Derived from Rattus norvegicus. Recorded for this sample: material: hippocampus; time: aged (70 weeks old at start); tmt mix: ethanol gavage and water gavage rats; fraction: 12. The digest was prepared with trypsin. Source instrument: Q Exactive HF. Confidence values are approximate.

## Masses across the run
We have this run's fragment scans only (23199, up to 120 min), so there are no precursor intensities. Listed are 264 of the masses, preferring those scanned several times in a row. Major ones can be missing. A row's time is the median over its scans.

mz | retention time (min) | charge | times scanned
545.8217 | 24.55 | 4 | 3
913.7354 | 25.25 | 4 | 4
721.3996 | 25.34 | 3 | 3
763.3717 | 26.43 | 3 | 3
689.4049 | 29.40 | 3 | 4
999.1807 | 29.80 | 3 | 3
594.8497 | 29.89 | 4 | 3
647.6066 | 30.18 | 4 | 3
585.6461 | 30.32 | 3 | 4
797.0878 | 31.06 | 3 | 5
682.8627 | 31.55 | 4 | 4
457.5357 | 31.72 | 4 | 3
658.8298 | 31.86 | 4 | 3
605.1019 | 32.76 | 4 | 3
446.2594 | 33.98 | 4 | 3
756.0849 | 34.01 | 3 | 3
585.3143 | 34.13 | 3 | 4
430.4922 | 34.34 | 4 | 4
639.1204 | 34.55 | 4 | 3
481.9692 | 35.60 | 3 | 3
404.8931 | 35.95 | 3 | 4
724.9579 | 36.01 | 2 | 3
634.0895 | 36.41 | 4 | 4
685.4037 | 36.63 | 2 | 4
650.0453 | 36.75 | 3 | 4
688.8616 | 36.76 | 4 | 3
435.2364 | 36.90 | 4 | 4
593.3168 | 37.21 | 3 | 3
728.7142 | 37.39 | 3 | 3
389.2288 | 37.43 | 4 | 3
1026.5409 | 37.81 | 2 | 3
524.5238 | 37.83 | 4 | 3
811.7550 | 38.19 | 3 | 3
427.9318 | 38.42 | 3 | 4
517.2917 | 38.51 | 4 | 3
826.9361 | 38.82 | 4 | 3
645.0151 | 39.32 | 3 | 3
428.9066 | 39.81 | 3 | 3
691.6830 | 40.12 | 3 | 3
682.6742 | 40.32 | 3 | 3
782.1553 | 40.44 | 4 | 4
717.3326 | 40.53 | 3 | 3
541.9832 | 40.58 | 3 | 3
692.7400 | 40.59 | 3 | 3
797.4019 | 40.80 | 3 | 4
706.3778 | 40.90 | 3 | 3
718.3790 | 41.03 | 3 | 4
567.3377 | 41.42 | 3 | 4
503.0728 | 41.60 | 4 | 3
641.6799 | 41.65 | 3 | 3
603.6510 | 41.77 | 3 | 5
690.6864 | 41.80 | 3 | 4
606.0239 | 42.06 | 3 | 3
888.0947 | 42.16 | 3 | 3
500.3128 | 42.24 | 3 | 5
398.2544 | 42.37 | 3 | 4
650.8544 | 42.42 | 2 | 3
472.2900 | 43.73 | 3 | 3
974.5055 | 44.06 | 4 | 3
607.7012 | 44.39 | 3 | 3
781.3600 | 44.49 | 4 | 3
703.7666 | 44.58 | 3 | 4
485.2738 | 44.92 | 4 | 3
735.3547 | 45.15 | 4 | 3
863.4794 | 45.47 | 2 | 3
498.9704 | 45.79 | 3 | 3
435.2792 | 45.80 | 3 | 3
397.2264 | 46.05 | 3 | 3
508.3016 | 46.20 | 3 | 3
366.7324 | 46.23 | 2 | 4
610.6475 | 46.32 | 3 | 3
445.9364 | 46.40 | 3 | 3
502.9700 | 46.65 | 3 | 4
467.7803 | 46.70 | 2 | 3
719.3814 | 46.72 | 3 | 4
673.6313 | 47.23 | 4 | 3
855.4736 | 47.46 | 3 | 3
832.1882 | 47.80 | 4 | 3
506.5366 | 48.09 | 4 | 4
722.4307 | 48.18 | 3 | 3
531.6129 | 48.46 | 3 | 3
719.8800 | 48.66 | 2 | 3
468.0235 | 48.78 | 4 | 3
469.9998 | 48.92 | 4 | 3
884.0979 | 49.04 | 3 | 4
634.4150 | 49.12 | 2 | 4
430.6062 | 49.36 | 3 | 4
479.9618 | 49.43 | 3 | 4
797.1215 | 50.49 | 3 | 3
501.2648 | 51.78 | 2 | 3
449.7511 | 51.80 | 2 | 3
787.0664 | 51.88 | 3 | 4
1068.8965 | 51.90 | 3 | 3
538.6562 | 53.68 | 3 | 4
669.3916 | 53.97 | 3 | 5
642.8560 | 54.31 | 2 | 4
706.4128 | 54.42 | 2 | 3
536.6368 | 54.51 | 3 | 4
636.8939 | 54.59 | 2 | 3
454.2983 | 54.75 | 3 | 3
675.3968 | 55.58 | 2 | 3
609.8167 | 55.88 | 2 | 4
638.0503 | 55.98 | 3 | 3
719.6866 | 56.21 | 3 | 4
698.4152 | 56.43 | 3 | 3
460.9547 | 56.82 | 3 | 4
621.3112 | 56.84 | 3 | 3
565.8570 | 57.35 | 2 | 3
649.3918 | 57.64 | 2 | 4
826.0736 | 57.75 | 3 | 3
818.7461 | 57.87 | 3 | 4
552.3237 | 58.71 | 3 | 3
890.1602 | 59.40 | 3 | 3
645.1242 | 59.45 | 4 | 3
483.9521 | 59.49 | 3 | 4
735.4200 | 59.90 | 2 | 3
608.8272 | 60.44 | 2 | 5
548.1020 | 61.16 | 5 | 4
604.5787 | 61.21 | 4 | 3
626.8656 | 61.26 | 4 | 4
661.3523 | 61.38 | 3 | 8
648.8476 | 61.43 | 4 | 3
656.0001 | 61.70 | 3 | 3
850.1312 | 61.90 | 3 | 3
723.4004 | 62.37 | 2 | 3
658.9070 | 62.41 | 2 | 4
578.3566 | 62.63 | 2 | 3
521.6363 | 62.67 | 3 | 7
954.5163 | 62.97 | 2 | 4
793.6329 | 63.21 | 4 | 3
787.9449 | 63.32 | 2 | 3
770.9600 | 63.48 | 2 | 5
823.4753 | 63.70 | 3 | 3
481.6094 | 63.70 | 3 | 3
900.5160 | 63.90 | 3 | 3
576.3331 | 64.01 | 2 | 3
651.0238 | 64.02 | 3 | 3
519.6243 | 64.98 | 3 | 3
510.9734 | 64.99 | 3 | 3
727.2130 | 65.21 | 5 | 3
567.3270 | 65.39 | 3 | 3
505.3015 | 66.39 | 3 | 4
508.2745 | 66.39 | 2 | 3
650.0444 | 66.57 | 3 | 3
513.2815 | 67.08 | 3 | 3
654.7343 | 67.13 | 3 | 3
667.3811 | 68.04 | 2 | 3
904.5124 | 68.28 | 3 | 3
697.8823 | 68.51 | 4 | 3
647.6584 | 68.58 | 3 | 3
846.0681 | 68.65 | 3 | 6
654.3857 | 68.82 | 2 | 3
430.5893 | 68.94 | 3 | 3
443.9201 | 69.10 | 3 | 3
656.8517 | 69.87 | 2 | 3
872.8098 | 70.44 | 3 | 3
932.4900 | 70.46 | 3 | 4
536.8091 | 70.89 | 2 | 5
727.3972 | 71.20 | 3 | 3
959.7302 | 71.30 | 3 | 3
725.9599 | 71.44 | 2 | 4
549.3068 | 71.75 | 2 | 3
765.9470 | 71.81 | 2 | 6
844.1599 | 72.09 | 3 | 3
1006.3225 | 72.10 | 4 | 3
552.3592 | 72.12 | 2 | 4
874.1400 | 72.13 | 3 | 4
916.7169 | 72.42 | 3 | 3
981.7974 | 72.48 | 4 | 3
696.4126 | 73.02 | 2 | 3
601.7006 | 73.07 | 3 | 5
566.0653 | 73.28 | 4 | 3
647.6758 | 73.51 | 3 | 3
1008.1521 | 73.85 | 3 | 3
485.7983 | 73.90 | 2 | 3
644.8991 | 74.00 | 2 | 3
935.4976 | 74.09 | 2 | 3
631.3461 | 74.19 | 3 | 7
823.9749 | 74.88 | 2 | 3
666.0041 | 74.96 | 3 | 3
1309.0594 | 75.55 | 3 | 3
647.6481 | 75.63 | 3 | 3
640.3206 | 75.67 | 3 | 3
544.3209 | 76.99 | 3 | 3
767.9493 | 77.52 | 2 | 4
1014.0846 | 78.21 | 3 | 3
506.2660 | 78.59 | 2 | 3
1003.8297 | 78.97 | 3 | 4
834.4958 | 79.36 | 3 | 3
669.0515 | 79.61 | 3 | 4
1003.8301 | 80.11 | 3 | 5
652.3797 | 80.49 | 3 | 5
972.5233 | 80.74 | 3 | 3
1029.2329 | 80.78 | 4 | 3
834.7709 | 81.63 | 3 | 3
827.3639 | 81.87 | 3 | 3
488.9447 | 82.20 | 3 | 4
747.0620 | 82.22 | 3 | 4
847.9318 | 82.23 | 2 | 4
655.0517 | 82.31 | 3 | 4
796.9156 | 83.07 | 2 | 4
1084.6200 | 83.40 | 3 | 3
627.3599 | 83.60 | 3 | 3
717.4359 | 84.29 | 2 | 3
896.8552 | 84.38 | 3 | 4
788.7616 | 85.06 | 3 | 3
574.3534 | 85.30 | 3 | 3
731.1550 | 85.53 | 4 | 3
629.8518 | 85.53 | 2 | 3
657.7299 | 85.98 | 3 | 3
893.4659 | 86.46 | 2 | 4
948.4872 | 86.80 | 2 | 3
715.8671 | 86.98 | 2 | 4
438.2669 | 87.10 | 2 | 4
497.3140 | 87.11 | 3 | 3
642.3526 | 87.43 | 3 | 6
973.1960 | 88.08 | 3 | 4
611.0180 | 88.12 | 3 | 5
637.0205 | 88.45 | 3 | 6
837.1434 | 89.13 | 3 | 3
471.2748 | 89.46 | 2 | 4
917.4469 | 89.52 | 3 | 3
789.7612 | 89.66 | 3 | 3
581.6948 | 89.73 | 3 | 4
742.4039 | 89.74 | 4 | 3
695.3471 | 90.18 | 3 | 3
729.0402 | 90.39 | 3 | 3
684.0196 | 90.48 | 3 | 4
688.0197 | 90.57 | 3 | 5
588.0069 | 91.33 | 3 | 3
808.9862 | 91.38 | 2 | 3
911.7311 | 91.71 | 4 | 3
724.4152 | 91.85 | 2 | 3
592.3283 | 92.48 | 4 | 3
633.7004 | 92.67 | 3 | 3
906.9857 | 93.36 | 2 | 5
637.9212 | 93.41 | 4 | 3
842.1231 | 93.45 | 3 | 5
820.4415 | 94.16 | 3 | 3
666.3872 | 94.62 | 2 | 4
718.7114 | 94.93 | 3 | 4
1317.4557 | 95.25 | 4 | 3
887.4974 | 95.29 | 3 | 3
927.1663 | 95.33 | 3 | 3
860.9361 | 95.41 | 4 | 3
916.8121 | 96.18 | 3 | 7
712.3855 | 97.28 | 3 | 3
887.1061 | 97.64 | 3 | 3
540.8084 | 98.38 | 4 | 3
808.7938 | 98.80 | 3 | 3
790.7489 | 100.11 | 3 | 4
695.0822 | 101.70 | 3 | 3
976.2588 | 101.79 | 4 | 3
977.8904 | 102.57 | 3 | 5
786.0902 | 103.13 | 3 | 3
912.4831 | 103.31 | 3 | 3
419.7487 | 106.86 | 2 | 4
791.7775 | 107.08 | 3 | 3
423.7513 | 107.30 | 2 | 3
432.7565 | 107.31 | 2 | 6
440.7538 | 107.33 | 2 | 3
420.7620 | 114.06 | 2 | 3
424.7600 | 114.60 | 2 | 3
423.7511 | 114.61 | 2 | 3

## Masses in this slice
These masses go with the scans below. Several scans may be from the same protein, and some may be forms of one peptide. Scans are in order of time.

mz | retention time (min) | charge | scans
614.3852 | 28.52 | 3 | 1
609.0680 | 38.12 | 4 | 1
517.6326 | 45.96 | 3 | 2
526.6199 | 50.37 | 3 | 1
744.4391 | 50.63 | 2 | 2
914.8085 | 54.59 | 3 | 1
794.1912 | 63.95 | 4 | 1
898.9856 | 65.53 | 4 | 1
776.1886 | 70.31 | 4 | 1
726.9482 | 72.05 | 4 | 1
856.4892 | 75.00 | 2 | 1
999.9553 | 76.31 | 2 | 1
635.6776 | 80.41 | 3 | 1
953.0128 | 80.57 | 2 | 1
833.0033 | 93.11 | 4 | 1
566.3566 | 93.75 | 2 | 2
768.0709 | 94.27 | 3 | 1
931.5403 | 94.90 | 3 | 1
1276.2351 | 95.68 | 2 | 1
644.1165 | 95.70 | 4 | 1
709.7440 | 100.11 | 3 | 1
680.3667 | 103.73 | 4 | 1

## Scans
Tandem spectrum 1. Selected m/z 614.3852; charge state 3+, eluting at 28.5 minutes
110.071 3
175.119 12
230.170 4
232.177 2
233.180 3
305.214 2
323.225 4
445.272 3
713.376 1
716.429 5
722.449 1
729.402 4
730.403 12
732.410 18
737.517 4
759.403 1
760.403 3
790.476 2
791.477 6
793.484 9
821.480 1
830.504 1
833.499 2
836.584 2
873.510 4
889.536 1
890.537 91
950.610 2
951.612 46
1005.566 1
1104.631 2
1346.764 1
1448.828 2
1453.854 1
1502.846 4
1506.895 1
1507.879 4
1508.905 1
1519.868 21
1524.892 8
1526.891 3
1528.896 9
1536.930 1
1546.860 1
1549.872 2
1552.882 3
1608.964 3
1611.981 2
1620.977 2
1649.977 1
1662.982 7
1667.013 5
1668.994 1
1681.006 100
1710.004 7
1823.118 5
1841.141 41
Peptide: [TMTpro]-K[TMTpro]VDPAK[TMTpro]DR
Reliability: secure, 99%
Source protein: Growth arrest-specific protein 7 (Gas7, A0A8I5ZM72)
Assignments: 175.119 (y1); 305.214 (tag ion); 716.429 (int DPAK[TMTpro]); 722.449 (y3); 737.517 (b1); 793.484 (y4); 836.584 (b2); 873.510 (y5-NH3); 890.537 (y5); 951.612 (b3); 1005.566 (y6); 1104.631 (y7); 1841.141 (p)

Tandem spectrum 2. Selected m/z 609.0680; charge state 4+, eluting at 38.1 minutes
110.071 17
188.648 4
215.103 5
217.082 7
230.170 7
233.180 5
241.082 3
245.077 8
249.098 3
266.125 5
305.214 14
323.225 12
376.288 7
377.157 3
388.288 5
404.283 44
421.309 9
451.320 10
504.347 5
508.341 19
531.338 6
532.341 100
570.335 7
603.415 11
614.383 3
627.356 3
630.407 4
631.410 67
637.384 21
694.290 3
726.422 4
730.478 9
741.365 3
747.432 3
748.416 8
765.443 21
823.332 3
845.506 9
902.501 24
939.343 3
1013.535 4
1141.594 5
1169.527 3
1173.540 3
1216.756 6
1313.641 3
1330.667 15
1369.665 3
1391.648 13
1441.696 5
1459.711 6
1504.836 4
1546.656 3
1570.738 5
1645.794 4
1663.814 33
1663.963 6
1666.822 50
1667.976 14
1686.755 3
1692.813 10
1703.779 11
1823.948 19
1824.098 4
Peptide: [TMTpro]-VQVVDEEGDQQHQEGK[TMTpro]
Reliability: secure, 99%
Source protein: Sp3 transcription factor (Sp3, A0A8I6A0B6)
Assignments: 110.071 (imm. H); 215.103 (int VD); 217.082 (int DE-CO); 245.077 (int DE); 266.125 (int QH); 305.214 (tag ion); 376.288 (a1); 404.283 (b1); 451.320 (y1); 504.347 (a2); 508.341 (y2); 532.341 (b2); 603.415 (a3); 614.383 (b3-NH3); 631.410 (b3); 637.384 (y3); 730.478 (b4); 747.432 (y4-H2O); 748.416 (y4-NH3); 765.443 (y4); 845.506 (b5); 902.501 (y5); 1013.535 (y6-NH3); 1141.594 (y7-NH3); 1313.641 (y9-NH3); 1330.667 (y9); 1441.696 (y10-H2O); 1459.711 (y10); 1570.738 (y11-H2O); 1686.755 (y12-NH3); 1703.779 (y12)

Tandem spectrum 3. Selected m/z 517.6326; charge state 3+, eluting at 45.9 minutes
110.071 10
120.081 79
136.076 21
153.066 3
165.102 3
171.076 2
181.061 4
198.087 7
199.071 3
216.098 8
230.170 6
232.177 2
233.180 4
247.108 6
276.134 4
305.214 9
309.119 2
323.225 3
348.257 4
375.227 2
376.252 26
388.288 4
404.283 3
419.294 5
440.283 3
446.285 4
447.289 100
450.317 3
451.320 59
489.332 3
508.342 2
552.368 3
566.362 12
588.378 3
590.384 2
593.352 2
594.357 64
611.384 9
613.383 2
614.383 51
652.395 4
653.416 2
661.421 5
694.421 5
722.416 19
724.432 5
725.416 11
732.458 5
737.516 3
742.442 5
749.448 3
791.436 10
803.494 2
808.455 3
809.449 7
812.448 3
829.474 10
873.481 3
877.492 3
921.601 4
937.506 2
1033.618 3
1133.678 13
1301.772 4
Peptide: [TMTpro]-AAFQSQYK[TMTpro]
Reliability: secure, 99%
Source protein: ATP-dependent RNA helicase DDX42 (Ddx42, A0A8I5ZLP6)
Assignments: 120.081 (imm. F); 136.076 (imm. Y); 198.087 (int QS-H2O); 216.098 (int QS); 276.134 (int FQ); 305.214 (tag ion); 348.257 (a1); 376.252 (b1); 419.294 (a2); 447.289 (b2); 451.320 (y1); 566.362 (a3); 594.357 (b3); 614.383 (y2); 694.421 (a4); 722.416 (b4); 724.432 (y3-H2O); 725.416 (y3-NH3); 742.442 (y3); 791.436 (b5-H2O); 809.449 (b5); 812.448 (y4-NH3); 829.474 (y4); 937.506 (b6)

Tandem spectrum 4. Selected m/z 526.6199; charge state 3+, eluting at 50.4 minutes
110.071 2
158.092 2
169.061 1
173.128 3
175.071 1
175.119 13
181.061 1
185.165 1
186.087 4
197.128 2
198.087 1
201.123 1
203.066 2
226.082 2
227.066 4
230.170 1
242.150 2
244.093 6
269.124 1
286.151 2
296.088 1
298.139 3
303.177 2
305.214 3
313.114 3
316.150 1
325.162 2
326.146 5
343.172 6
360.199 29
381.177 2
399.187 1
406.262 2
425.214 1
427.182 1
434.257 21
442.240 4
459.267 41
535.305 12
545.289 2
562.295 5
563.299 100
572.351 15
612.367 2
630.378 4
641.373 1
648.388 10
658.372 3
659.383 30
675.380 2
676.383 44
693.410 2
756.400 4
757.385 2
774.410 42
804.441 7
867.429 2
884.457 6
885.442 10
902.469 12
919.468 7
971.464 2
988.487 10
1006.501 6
Peptide: [TMTpro]-EEIQDSLVGQR
Reliability: secure, 99%
Source protein: Serine/threonine-protein kinase MARK2 (Mark2, O08679)
Assignments: 158.092 (y1-NH3); 173.128 (int SL-CO); 175.071 (int DS-CO); 175.119 (y1); 186.087 (int GQ); 201.123 (int SL); 203.066 (int DS); 242.150 (int IQ); 244.093 (int QD); 286.151 (y2-NH3); 298.139 (int DSL-H2O); 303.177 (y2); 305.214 (tag ion); 316.150 (int DSL); 343.172 (y3-NH3); 360.199 (y3); 406.262 (a1); 434.257 (b1); 442.240 (y4-NH3); 459.267 (y4); 535.305 (a2); 545.289 (b2-H2O); 563.299 (b2); 572.351 (y5); 641.373 (y6-H2O); 648.388 (a3); 658.372 (b3-H2O); 659.383 (y6); 676.383 (b3); 756.400 (y7-H2O); 757.385 (y7-NH3); 774.410 (y7); 804.441 (b4); 884.457 (y8-H2O); 885.442 (y8-NH3); 902.469 (y8); 919.468 (b5); 988.487 (b6-H2O); 1006.501 (b6)

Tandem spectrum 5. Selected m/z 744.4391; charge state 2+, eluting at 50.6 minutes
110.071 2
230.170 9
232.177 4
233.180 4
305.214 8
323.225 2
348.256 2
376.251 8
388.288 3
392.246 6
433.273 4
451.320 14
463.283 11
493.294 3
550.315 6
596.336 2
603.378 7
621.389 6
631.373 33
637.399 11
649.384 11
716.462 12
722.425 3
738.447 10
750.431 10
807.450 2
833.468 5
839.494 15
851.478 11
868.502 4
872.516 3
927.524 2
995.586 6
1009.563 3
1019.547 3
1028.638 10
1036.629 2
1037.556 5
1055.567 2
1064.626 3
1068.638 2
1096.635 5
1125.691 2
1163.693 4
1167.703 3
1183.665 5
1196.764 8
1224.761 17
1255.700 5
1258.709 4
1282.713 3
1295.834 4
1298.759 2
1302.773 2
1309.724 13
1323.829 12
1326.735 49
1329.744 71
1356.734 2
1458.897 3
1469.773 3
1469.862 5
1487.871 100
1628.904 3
Peptide: [TMTpro]-STGVTTWK[TMTpro]
Reliability: secure, 99%
Source protein: Inter-alpha-trypsin inhibitor heavy chain H3 (Itih3, Q63416)
Assignments: 305.214 (tag ion); 392.246 (b1); 451.320 (y1); 493.294 (b2); 550.315 (b3); 621.389 (a4); 631.373 (b4-H2O); 637.399 (y2); 649.384 (b4); 738.447 (y3); 750.431 (b5); 833.468 (b6-H2O); 839.494 (y4); 851.478 (b6); 995.586 (y6); 1009.563 (a7); 1019.547 (b7-H2O); 1037.556 (b7); 1096.635 (y7); 1487.871 (p)

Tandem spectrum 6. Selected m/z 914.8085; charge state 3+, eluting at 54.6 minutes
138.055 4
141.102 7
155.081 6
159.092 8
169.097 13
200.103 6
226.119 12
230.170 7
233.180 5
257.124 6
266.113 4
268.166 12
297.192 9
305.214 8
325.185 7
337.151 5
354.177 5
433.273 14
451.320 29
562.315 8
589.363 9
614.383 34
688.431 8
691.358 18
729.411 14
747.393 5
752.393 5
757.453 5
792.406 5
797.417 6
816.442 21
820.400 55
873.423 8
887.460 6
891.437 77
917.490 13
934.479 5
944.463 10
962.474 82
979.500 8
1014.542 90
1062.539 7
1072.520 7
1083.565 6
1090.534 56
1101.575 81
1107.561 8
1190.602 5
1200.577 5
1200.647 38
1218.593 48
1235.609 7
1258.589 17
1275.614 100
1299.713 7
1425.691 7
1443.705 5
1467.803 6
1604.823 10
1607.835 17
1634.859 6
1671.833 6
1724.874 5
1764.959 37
Peptide: [TMTpro]-QEEEAAQQGPAVVSPTSDYK[TMTpro]
Reliability: secure, 99%
Source protein: Sperm-associated antigen 7 (Spag7, A6HG90)
Assignments: 141.102 (int PA-CO); 155.081 (int GP); 169.097 (int PA); 200.103 (int AQ); 226.119 (int GPA); 257.124 (int QQ); 268.166 (int PAV); 305.214 (tag ion); 325.185 (int GPAV); 354.177 (int QGPA); 433.273 (b1); 451.320 (y1); 562.315 (b2); 614.383 (y2); 691.358 (b3); 729.411 (y3); 792.406 (a4); 816.442 (y4); 820.400 (b4); 873.423 (b5-H2O); 891.437 (b5); 917.490 (y5); 934.479 (a6); 944.463 (b6-H2O); 962.474 (b6); 1014.542 (y6); 1062.539 (a7); 1072.520 (b7-H2O); 1083.565 (y7-H2O); 1090.534 (b7); 1101.575 (y7); 1190.602 (a8); 1200.577 (b8-H2O); 1200.647 (y8); 1218.593 (b8); 1258.589 (b9-NH3); 1275.614 (b9); 1299.713 (y9); 1425.691 (b11-H2O); 1443.705 (b11); 1467.803 (y11); 1634.859 (y13-H2O)

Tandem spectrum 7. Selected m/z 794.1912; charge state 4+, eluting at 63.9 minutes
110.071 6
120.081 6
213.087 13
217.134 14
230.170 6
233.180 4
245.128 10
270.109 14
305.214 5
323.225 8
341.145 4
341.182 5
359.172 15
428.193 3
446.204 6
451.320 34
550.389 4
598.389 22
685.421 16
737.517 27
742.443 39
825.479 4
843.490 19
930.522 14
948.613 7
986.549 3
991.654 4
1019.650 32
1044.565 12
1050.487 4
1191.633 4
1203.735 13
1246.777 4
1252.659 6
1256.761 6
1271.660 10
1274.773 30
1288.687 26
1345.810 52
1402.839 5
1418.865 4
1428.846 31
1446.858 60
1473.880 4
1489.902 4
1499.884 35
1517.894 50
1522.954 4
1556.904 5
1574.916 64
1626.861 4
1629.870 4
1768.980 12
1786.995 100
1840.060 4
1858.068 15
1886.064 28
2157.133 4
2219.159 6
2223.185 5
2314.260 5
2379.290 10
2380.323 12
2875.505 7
Peptide: [TMTpro]-K[TMTpro]PNAPSAATAGPDVPFNSTGSFK[TMTpro]
Reliability: secure, 99%
Source protein: Stonin-2 (Ston2, D4AB66)
Assignments: 120.081 (imm. F); 213.087 (int PD); 217.134 (int PF-CO); 245.128 (int PF); 270.109 (int GPD); 305.214 (tag ion); 341.145 (int AGPD); 359.172 (int PFN); 446.204 (int PFNS); 451.320 (y1); 598.389 (y2); 685.421 (y3); 737.517 (b1); 742.443 (y4); 825.479 (y5-H2O); 843.490 (y5); 930.522 (y6); 948.613 (b3); 991.654 (a4); 1019.650 (b4); 1044.565 (y7); 1191.633 (y8); 1203.735 (b6); 1246.777 (a7); 1256.761 (b7-H2O); 1271.660 (y9-NH3); 1274.773 (b7); 1288.687 (y9); 1345.810 (b8); 1418.865 (a9); 1428.846 (b9-H2O); 1446.858 (b9); 1489.902 (a10); 1499.884 (b10-H2O); 1517.894 (b10); 1556.904 (b11-H2O); 1574.916 (b11); 1768.980 (b13-H2O); 1786.995 (b13); 1858.068 (a14); 1886.064 (b14)

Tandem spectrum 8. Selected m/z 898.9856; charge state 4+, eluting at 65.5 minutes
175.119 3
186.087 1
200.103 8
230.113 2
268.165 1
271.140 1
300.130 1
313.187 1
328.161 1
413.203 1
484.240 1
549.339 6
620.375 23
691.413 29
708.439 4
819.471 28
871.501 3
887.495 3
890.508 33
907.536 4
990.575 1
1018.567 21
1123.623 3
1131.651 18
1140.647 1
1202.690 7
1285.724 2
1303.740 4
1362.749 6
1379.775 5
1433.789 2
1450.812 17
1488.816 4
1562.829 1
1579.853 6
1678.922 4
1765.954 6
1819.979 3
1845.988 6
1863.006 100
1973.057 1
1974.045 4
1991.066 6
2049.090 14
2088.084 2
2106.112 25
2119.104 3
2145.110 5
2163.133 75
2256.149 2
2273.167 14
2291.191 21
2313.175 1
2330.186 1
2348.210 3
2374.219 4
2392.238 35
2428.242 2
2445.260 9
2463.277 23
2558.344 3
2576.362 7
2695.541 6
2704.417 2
Peptide: [TMTpro]-MLAAQAQLATQGGGQPSVEAPAAPRPTATQLTR
Reliability: secure, 99%
Source protein: Mitochondrial glutamate carrier 1 (Slc25a22, A0A0G2K5L2)
Assignments: 175.119 (y1); 186.087 (int QG); 200.103 (int AQ); 230.113 (int TQ); 271.140 (int AAQ); 300.130 (int QGGG); 313.187 (int AQL); 328.161 (int QAQ); 413.203 (int PSVE); 484.240 (int PSVEA); 549.339 (b2); 620.375 (b3); 691.413 (b4); 819.471 (b5); 887.495 (y8); 890.508 (b6); 990.575 (a7); 1018.567 (b7); 1123.623 (y10-NH3); 1131.651 (b8); 1140.647 (y10); 1202.690 (b9); 1285.724 (b10-H2O); 1303.740 (b10); 1362.749 (y13-NH3); 1379.775 (y13); 1433.789 (y14-NH3); 1450.812 (y14); 1488.816 (b12); 1562.829 (y15-NH3); 1579.853 (y15); 1678.922 (y16); 1765.954 (y17); 1845.988 (y18-NH3); 1863.006 (y18); 1973.057 (y19-H2O); 1974.045 (y19-NH3); 1991.066 (y19); 2088.084 (y21-NH3); 2145.110 (y22-NH3); 2273.167 (y23-NH3); 2374.219 (y24-NH3); 2445.260 (y25-NH3); 2558.344 (y26-NH3)

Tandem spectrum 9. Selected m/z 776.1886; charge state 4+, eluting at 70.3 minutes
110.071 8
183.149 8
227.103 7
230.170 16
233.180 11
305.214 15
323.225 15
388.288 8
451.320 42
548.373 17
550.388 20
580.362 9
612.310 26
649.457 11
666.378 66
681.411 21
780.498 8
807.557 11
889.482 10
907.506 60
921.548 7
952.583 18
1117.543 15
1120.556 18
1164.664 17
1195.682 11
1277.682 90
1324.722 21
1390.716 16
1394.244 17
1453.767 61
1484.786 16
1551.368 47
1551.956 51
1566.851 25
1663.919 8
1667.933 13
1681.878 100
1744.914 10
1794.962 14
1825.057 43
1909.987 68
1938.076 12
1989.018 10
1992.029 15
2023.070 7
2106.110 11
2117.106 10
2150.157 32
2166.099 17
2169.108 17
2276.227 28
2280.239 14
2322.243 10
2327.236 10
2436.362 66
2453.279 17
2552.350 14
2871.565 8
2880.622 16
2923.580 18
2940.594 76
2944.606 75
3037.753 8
Peptide: [TMTpro]-VFDVRPGSDPMK[TMTpro]PDATMVVK[TMTpro]
Reliability: probable, 90%
Source protein: Inter-alpha-trypsin inhibitor heavy chain H3 (Itih3, Q63416)
Assignments: 305.214 (tag ion); 451.320 (y1); 550.388 (y2); 649.457 (y3); 666.378 (b3); 780.498 (y4); 921.548 (b5); 952.583 (y6); 1164.664 (y8); 1277.682 (b9); 1551.368 (p 2+); 1825.057 (y11); 1938.076 (b12); 2150.157 (b14); 2322.243 (b16); 2436.362 (y17); 2453.279 (b17); 2552.350 (b18)

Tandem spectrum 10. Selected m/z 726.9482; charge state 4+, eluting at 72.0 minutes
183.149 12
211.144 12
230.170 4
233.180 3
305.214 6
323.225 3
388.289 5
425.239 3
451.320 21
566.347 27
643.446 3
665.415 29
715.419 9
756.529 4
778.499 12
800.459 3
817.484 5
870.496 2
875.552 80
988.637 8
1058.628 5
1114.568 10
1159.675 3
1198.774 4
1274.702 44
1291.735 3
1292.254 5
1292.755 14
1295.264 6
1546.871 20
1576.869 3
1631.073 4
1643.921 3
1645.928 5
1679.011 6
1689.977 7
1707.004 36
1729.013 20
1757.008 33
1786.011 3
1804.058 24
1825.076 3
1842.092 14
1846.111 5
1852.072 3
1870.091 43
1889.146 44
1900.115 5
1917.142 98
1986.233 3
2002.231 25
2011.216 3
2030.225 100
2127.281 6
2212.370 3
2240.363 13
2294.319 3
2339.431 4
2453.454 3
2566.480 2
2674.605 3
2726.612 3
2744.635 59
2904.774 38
Peptide: [TMTpro]-LRNELQTDK[TMTpro]PIIPLVDK[TMTpro]
Reliability: secure, 99%
Source protein: Damage-control phosphatase ARMT1 (Armt1, Q6AYT5)
Assignments: 183.149 (int PI-CO); 211.144 (int PI); 305.214 (tag ion); 425.239 (int PLVD); 451.320 (y1); 566.347 (y2); 643.446 (int K[TMTpro]PI); 665.415 (y3); 756.529 (int K[TMTpro]PII); 778.499 (y4); 800.459 (b4-NH3); 817.484 (b4); 875.552 (y5); 988.637 (y6); 1058.628 (b6); 1159.675 (b7); 1198.774 (y8); 1274.702 (b8); 1631.073 (y9); 1679.011 (a9); 1689.977 (b9-NH3); 1707.004 (b9); 1804.058 (b10); 1889.146 (a11); 1900.115 (b11-NH3); 1917.142 (b11); 2002.231 (a12); 2030.225 (b12); 2127.281 (b13); 2212.370 (a14); 2240.363 (b14); 2339.431 (b15); 2904.774 (p)

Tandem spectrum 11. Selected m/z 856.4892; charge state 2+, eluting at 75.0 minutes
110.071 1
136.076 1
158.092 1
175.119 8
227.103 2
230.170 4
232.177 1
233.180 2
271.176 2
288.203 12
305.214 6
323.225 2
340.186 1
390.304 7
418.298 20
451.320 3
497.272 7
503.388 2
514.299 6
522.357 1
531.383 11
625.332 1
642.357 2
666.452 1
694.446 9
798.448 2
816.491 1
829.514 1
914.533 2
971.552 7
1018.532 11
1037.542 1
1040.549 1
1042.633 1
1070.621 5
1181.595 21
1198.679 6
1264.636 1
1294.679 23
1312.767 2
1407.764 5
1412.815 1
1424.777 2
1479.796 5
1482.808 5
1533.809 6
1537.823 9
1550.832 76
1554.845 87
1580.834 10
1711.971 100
Peptide: [TMTpro]-LIYYGGVQPEIR
Reliability: secure, 99%
Source protein: Small G protein signaling modulator 1 (Sgsm1, A0A8I6A6E1)
Assignments: 136.076 (imm. Y); 158.092 (y1-NH3); 175.119 (y1); 271.176 (y2-NH3); 288.203 (y2); 305.214 (tag ion); 340.186 (int PEI); 390.304 (a1); 418.298 (b1); 497.272 (y4-NH3); 503.388 (a2); 514.299 (y4); 531.383 (b2); 625.332 (y5-NH3); 642.357 (y5); 666.452 (a3); 694.446 (b3); 798.448 (y7); 914.533 (b5); 971.552 (b6); 1018.532 (y9); 1042.633 (a7); 1070.621 (b7); 1181.595 (y10); 1198.679 (b8); 1294.679 (y11); 1424.777 (b10); 1711.971 (p)

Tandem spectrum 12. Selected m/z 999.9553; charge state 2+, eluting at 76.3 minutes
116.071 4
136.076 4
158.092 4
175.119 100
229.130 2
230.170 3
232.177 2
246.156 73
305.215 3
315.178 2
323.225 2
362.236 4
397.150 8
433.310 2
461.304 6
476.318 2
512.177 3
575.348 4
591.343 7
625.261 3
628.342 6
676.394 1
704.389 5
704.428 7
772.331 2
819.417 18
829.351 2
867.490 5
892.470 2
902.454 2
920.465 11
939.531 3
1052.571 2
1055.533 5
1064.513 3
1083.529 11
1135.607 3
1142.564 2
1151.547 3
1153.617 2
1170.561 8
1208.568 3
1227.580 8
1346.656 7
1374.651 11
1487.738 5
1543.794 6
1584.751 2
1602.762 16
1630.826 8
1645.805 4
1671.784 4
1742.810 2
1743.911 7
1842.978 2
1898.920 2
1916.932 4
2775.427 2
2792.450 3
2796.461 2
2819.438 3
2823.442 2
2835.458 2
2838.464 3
Peptide: [TMTpro]-GVNEDTYSGFLDC[Trioxidation]AR
Reliability: probable, 90%
Source protein: Mitochondrial glutamate carrier 1 (Slc25a22, A0A0G2K5L2)
Assignments: 136.076 (imm. Y); 158.092 (y1-NH3); 175.119 (y1); 229.130 (y2-NH3); 246.156 (y2); 305.215 (tag ion); 362.236 (b1); 397.150 (y3); 433.310 (a2); 461.304 (b2); 512.177 (y4); 575.348 (b3); 625.261 (y5); 676.394 (a4); 704.389 (b4); 772.331 (y6); 819.417 (b5); 829.351 (y7); 892.470 (a6); 902.454 (b6-H2O); 920.465 (b6); 1055.533 (a7); 1083.529 (b7); 1142.564 (a8); 1170.561 (b8); 1227.580 (b9); 1346.656 (a10); 1374.651 (b10); 1487.738 (b11); 1584.751 (b12-H2O); 1602.762 (b12)

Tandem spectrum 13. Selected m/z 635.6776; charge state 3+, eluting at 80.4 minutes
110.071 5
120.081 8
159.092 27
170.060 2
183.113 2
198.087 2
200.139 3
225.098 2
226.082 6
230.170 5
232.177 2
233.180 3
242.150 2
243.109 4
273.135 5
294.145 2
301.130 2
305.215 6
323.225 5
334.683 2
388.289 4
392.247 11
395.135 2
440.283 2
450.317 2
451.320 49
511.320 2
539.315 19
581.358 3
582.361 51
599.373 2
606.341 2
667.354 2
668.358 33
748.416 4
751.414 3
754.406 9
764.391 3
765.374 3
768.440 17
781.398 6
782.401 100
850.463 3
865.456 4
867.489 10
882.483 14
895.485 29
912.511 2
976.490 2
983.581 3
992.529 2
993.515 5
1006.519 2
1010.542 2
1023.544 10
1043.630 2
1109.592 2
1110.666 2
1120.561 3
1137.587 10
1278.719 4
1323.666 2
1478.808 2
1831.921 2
Peptide: [TMTpro]-SFENIQNWMK[TMTpro]
Reliability: secure, 99%
Source protein: Ras-related protein Rab-13 (Rab13, P35286)
Assignments: 120.081 (imm. F); 159.092 (imm. W); 242.150 (int IQ); 243.109 (int QN); 273.135 (int NW-CO); 301.130 (int NW); 305.215 (tag ion); 392.247 (b1); 451.320 (y1); 511.320 (a2); 539.315 (b2); 582.361 (y2); 668.358 (b3); 751.414 (y3-NH3); 754.406 (a4); 764.391 (b4-H2O); 765.374 (b4-NH3); 768.440 (y3); 782.401 (b4); 865.456 (y4-NH3); 867.489 (a5); 882.483 (y4); 895.485 (b5); 993.515 (y5-NH3); 1006.519 (b6-NH3); 1010.542 (y5); 1023.544 (b6); 1109.592 (a7); 1120.561 (b7-NH3); 1137.587 (b7); 1323.666 (b8)

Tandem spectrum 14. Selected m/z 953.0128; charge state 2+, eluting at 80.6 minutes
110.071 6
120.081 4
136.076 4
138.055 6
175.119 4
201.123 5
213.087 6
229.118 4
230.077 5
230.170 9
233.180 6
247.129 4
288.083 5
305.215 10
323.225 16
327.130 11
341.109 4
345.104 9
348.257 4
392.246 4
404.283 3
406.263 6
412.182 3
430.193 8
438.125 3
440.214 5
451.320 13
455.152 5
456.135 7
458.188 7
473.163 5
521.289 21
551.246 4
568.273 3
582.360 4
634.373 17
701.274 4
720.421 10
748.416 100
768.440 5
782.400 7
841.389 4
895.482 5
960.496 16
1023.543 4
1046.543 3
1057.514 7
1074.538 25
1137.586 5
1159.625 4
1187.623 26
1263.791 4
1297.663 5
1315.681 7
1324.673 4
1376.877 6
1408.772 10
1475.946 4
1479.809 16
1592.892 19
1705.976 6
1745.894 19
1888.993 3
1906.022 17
The same neutral mass as scan 13, in a different charge state and at about the same time. Recurring here: scan 13's b1, b4, b5, b6, b7, y1, y2 and y3.
Peptide: [TMTpro]-SFENIQNWMK[TMTpro]
Reliability: probable, 90%
Source protein: Ras-related protein Rab-13 (Rab13, P35286)
Assignments: 120.081 (imm. F); 305.215 (tag ion); 392.246 (b1); 451.320 (y1); 582.360 (y2); 768.440 (y3); 782.400 (b4); 895.482 (b5); 1023.543 (b6); 1137.586 (b7)

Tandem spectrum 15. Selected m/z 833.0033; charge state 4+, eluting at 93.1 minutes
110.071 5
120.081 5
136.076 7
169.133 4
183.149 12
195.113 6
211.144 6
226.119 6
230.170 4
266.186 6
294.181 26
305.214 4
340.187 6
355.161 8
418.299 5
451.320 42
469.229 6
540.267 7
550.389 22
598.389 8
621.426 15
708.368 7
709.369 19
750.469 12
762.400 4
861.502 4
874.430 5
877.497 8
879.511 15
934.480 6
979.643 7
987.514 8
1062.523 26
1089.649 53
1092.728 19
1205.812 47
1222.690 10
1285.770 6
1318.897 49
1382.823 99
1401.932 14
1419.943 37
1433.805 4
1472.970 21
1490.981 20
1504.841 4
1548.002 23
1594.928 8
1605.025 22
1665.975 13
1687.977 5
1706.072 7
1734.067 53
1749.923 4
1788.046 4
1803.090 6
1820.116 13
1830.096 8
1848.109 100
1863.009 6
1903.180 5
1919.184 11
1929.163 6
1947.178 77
Peptide: [TMTpro]-LK[TMTpro]ELIITAGGENVPPVPIEEAVK[TMTpro]
Reliability: secure, 99%
Source protein: Long-chain-fatty-acid--CoA ligase ACSBG1 (Acsbg1, Q924N5)
Assignments: 183.149 (int PI-CO); 195.113 (int PP); 211.144 (int PI); 294.181 (int VPP); 305.214 (tag ion); 340.187 (int PIE); 418.299 (b1); 451.320 (y1); 469.229 (int PIEE); 540.267 (int PIEEA); 550.389 (y2); 621.426 (y3); 750.469 (y4); 861.502 (y5-H2O); 879.511 (y5); 979.643 (b3); 1089.649 (y7); 1092.728 (b4); 1205.812 (b5); 1285.770 (y9); 1318.897 (b6); 1382.823 (y10); 1401.932 (b7-H2O); 1419.943 (b7); 1472.970 (b8-H2O); 1490.981 (b8); 1548.002 (b9); 1605.025 (b10); 1706.072 (a11); 1734.067 (b11); 1820.116 (a12); 1830.096 (b12-H2O); 1848.109 (b12); 1919.184 (a13); 1929.163 (b13-H2O); 1947.178 (b13)

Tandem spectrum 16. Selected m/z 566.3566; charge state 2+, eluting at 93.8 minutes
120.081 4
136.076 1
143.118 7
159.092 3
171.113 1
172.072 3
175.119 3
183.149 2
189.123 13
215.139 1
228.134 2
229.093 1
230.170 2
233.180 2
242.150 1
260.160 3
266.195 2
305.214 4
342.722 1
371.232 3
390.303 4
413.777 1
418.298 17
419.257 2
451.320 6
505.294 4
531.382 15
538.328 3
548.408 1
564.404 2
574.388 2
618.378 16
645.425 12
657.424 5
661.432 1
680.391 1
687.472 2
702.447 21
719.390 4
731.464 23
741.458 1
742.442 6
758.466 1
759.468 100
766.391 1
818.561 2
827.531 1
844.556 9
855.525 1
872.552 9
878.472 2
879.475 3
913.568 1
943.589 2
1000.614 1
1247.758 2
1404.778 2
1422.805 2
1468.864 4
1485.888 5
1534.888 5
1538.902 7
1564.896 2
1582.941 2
Peptide: [TMTpro]-LINGGIAGL
Reliability: secure, 99%
Source protein: Mitochondrial glutamate carrier 1 (Slc25a22, A0A0G2K5L2) (or a close relative)
Assignments: 171.113 (y2-H2O); 172.072 (int NG); 189.123 (y2); 228.134 (int IN); 229.093 (int NGG); 242.150 (y3-H2O); 260.160 (y3); 305.214 (tag ion); 390.303 (a1); 418.298 (b1); 531.382 (b2); 645.425 (b3); 702.447 (b4); 741.458 (b5-H2O); 742.442 (b5-NH3); 759.468 (b5); 844.556 (a6); 855.525 (b6-NH3); 872.552 (b6); 943.589 (b7); 1000.614 (b8)

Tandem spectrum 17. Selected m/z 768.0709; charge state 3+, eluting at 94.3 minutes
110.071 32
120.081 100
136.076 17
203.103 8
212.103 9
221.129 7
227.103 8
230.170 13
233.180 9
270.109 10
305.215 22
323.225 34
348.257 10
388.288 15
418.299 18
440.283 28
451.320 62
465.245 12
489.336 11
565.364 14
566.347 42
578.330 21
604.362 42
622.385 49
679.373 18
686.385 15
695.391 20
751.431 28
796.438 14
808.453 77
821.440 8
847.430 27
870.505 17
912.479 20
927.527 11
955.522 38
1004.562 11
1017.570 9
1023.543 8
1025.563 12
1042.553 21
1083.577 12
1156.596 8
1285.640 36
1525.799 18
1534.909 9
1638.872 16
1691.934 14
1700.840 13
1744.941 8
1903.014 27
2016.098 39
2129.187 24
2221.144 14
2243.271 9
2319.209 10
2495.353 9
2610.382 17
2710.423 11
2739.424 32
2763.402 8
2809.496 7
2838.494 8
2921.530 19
Peptide: [TMTpro]-IADFGFSNEFTFGNK[TMTpro]
Reliability: secure, 99%
Source protein: Serine/threonine-protein kinase MARK2 (Mark2, O08679)
Assignments: 120.081 (imm. F); 305.215 (tag ion); 418.299 (b1); 451.320 (y1); 489.336 (b2); 565.364 (y2); 604.362 (b3); 622.385 (y3); 751.431 (b4); 808.453 (b5); 870.505 (y5); 927.527 (a6); 955.522 (b6); 1017.570 (y6); 1042.553 (b7); 1156.596 (b8); 1285.640 (b9)

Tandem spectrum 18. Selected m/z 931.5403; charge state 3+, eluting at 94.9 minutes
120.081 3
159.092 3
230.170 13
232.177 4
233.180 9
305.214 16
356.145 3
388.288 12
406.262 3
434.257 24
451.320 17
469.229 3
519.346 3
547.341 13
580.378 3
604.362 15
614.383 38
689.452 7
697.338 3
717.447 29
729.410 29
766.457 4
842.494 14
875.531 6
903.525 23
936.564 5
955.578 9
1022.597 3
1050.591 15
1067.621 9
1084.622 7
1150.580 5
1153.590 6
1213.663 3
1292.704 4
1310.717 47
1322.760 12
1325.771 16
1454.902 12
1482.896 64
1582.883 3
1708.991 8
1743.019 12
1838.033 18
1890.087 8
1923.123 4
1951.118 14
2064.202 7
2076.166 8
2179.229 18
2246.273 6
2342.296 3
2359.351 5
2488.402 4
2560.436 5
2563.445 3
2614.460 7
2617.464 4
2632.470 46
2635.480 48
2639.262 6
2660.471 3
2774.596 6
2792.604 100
Peptide: [TMTpro]-EIGLWFK[TMTpro]PEELIDYK[TMTpro]
Reliability: secure, 99%
Source protein: Nucleoside diphosphate kinase B (Nme2, P19804)
Assignments: 120.081 (imm. F); 159.092 (imm. W); 305.214 (tag ion); 356.145 (int PEE); 406.262 (a1); 434.257 (b1); 451.320 (y1); 469.229 (int PEEL); 519.346 (a2); 547.341 (b2); 580.378 (int FK[TMTpro]); 604.362 (b3); 614.383 (y2); 689.452 (a4); 697.338 (int PEELID); 717.447 (b4); 729.410 (y3); 766.457 (int WFK[TMTpro]); 842.494 (y4); 875.531 (a5); 903.525 (b5); 955.578 (y5); 1022.597 (a6); 1050.591 (b6); 1084.622 (y6); 1213.663 (y7); 1292.704 (y8-H2O); 1310.717 (y8); 1454.902 (a7); 1482.896 (b7); 1708.991 (b9); 1743.019 (y9); 1838.033 (b10); 1890.087 (y10); 1923.123 (a11); 1951.118 (b11); 2064.202 (b12); 2076.166 (y11); 2179.229 (b13); 2246.273 (y13); 2342.296 (b14); 2359.351 (y14); 2792.604 (p)

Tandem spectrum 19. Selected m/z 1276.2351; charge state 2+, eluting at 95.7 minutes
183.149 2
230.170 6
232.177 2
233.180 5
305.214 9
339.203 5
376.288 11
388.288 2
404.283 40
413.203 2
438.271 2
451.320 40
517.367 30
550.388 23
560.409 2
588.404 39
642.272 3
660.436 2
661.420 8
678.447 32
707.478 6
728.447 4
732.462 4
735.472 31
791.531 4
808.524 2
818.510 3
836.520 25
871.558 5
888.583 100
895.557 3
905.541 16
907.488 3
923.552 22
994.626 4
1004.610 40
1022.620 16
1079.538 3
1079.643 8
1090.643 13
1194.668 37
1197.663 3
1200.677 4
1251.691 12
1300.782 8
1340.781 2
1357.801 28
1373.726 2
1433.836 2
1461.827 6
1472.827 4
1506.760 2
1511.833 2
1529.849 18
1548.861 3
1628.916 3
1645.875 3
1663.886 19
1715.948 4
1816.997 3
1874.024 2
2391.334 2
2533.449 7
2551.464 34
Peptide: [TMTpro]-VLAFTSVGDGPLSDPIQVK[TMTpro]
Reliability: secure, 99%
Source protein: Receptor-type tyrosine-protein phosphatase S (Ptprs, Q64605)
Assignments: 305.214 (tag ion); 339.203 (int PIQ); 376.288 (a1); 404.283 (b1); 413.203 (int PLSD); 438.271 (int PIQV); 451.320 (y1); 517.367 (b2); 550.388 (y2); 560.409 (a3); 588.404 (b3); 660.436 (y3-H2O); 661.420 (y3-NH3); 678.447 (y3); 707.478 (a4); 735.472 (b4); 791.531 (y4); 808.524 (a5); 818.510 (b5-H2O); 836.520 (b5); 871.558 (y5-NH3); 888.583 (y5); 895.557 (a6); 905.541 (b6-H2O); 923.552 (b6); 994.626 (a7); 1004.610 (b7-H2O); 1022.620 (b7); 1079.643 (b8); 1090.643 (y7); 1194.668 (b9); 1251.691 (b10); 1300.782 (y9); 1340.781 (y10-NH3); 1357.801 (y10); 1433.836 (a12); 1461.827 (b12); 1472.827 (y11); 1511.833 (y12-H2O); 1529.849 (y12); 1548.861 (b13); 1628.916 (y13); 1645.875 (b14-H2O); 1663.886 (b14); 1715.948 (y14); 1816.997 (y15); 1874.024 (b16); 2551.464 (p)

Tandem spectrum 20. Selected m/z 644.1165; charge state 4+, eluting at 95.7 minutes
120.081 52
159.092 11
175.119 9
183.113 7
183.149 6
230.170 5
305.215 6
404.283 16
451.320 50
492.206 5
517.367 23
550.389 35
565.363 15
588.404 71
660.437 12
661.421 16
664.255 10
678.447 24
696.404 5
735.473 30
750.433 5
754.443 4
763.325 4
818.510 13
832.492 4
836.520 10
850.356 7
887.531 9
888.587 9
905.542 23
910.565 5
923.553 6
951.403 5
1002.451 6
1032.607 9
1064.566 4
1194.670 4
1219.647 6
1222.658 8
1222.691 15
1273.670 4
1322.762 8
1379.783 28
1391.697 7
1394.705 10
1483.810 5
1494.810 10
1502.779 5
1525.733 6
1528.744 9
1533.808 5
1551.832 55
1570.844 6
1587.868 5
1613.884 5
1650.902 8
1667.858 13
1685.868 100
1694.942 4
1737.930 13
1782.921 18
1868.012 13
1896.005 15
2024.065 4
Peptide: no peptide assigned

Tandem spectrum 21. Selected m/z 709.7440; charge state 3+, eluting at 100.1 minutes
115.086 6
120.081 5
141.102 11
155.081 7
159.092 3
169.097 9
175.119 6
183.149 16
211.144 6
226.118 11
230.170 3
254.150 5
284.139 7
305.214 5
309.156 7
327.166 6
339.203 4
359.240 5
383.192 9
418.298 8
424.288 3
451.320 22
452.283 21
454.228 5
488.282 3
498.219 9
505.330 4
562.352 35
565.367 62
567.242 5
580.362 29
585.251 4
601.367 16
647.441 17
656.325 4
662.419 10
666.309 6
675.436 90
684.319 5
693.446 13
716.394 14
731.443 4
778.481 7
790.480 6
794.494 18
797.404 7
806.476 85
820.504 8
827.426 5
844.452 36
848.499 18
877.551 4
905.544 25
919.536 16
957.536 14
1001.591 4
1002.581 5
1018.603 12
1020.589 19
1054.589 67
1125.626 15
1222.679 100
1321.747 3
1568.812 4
Peptide: [TMTpro]-LSGIMVPAPIQDLEALR
Reliability: secure, 99%
Source protein: Ataxin-10 (Atxn10, Q9ER24)
Assignments: 141.102 (int PA-CO); 169.097 (int PA); 175.119 (y1); 183.149 (int PI-CO); 211.144 (int PI); 305.214 (tag ion); 339.203 (int PIQ); 359.240 (y3); 418.298 (b1); 454.228 (int PIQD); 488.282 (y4); 505.330 (b2); 562.352 (b3); 601.367 (y5); 647.441 (a4); 675.436 (b4); 716.394 (y6); 778.481 (a5); 806.476 (b5); 827.426 (y7-NH3); 844.452 (y7); 877.551 (a6); 905.544 (b6); 957.536 (y8); 1054.589 (y9); 1125.626 (y10); 1222.679 (y11); 1321.747 (y12)

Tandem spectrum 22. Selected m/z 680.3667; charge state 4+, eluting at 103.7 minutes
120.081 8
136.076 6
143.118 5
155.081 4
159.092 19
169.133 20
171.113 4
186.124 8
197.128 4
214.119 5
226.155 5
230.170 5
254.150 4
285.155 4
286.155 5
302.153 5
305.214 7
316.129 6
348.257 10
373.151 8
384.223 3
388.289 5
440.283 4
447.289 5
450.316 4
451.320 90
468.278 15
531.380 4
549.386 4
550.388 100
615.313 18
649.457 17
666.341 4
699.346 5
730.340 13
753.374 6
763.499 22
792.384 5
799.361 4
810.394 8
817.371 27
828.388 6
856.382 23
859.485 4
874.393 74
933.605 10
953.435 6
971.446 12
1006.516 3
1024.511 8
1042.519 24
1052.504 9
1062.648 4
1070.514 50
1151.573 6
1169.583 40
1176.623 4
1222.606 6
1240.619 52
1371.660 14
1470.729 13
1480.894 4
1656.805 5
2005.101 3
Peptide: [TMTpro]-YM[Oxidation]N[Deamidated]SGPVVAMVWEGLNVVK[TMTpro]
Reliability: secure, 99%
Source protein: Nucleoside diphosphate kinase B (Nme2, P19804)
Assignments: 136.076 (imm. Y); 143.118 (int VA-CO); 155.081 (int GP); 159.092 (imm. W); 169.133 (int PV-CO); 171.113 (int VA); 186.124 (int NV-CO); 197.128 (int PV); 214.119 (int NV); 254.150 (int GPV); 285.155 (int GLN); 286.155 (int VW); 302.153 (int VAM); 305.214 (tag ion); 316.129 (int WE); 373.151 (int WEG); 384.223 (int GLNV); 440.283 (a1); 451.320 (y1); 468.278 (b1); 550.388 (y2); 615.313 (b2); 649.457 (y3); 666.341 (b3-CH4SO); 730.340 (b3); 753.374 (b4-CH4SO); 763.499 (y4); 799.361 (b4-H2O); 810.394 (b5-CH4SO); 817.371 (b4); 856.382 (b5-H2O); 874.393 (b5); 933.605 (y6); 953.435 (b6-H2O); 971.446 (b6); 1006.516 (b7-CH4SO); 1042.519 (a7); 1052.504 (b7-H2O); 1062.648 (y7); 1070.514 (b7); 1151.573 (b8-H2O); 1169.583 (b8); 1176.623 (b9-CH4SO); 1222.606 (b9-H2O); 1240.619 (b9); 1371.660 (b10); 1470.729 (b11); 1656.805 (b12)

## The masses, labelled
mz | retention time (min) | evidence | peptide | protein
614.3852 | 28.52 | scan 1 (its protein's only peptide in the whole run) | [TMTpro]-K[TMTpro]VDPAK[TMTpro]DR | Gas7 (rests on one peptide)
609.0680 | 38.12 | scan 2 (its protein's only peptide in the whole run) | [TMTpro]-VQVVDEEGDQQHQEGK[TMTpro] | Sp3 (rests on one peptide)
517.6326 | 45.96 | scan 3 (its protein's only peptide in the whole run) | [TMTpro]-AAFQSQYK[TMTpro] | Ddx42 (rests on one peptide)
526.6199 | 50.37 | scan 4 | [TMTpro]-EEIQDSLVGQR | Mark2
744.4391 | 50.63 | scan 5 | [TMTpro]-STGVTTWK[TMTpro] | Itih3
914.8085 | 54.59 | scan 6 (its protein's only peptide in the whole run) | [TMTpro]-QEEEAAQQGPAVVSPTSDYK[TMTpro] | Spag7 (rests on one peptide)
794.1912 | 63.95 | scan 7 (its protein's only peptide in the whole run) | [TMTpro]-K[TMTpro]PNAPSAATAGPDVPFNSTGSFK[TMTpro] | Ston2 (rests on one peptide)
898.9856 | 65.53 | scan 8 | [TMTpro]-MLAAQAQLATQGGGQPSVEAPAAPRPTATQLTR | Slc25a22
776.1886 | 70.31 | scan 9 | [TMTpro]-VFDVRPGSDPMK[TMTpro]PDATMVVK[TMTpro] | Itih3
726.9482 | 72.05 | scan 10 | [TMTpro]-LRNELQTDK[TMTpro]PIIPLVDK[TMTpro] | Armt1
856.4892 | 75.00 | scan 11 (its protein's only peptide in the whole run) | [TMTpro]-LIYYGGVQPEIR | Sgsm1 (rests on one peptide)
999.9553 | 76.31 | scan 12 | [TMTpro]-GVNEDTYSGFLDC[Trioxidation]AR | Slc25a22
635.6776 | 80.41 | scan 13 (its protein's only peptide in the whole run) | [TMTpro]-SFENIQNWMK[TMTpro] | Rab13 (rests on one peptide)
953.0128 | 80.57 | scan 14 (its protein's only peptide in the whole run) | [TMTpro]-SFENIQNWMK[TMTpro] | Rab13 (rests on one peptide)
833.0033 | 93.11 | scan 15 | [TMTpro]-LK[TMTpro]ELIITAGGENVPPVPIEEAVK[TMTpro] | Acsbg1
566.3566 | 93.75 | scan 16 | [TMTpro]-LINGGIAGL | Slc25a22 (or a close relative)
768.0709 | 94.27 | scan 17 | [TMTpro]-IADFGFSNEFTFGNK[TMTpro] | Mark2
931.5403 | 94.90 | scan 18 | [TMTpro]-EIGLWFK[TMTpro]PEELIDYK[TMTpro] | Nme2
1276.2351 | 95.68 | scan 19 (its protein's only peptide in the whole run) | [TMTpro]-VLAFTSVGDGPLSDPIQVK[TMTpro] | Ptprs (rests on one peptide)
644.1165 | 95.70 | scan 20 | not assigned | -
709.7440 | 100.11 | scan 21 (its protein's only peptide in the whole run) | [TMTpro]-LSGIMVPAPIQDLEALR | Atxn10 (rests on one peptide)
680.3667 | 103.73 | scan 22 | [TMTpro]-YM[Oxidation]N[Deamidated]SGPVVAMVWEGLNVVK[TMTpro] | Nme2

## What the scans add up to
- Scans 4 and 17: 2 peptides of Serine/threonine-protein kinase MARK2 (Mark2, O08679). These scans cover residues 191-205 and 340-350 of its 722 residues.
- Scans 5 and 9: 2 peptides of Inter-alpha-trypsin inhibitor heavy chain H3 (Itih3, Q63416). These scans cover residues 326-333 and 818-837 of its 887 residues.
- Scans 8, 12 and 16: 3 peptides of Mitochondrial glutamate carrier 1 (Slc25a22, A0A0G2K5L2). These scans cover residues 12-20, 143-175 and 259-273 of its 323 residues. 1 of the peptides could also come from a close relative.
- Scans 18 and 22: 2 peptides of Nucleoside diphosphate kinase B (Nme2, P19804). These scans cover residues 67-85 and 129-143 of its 152 residues.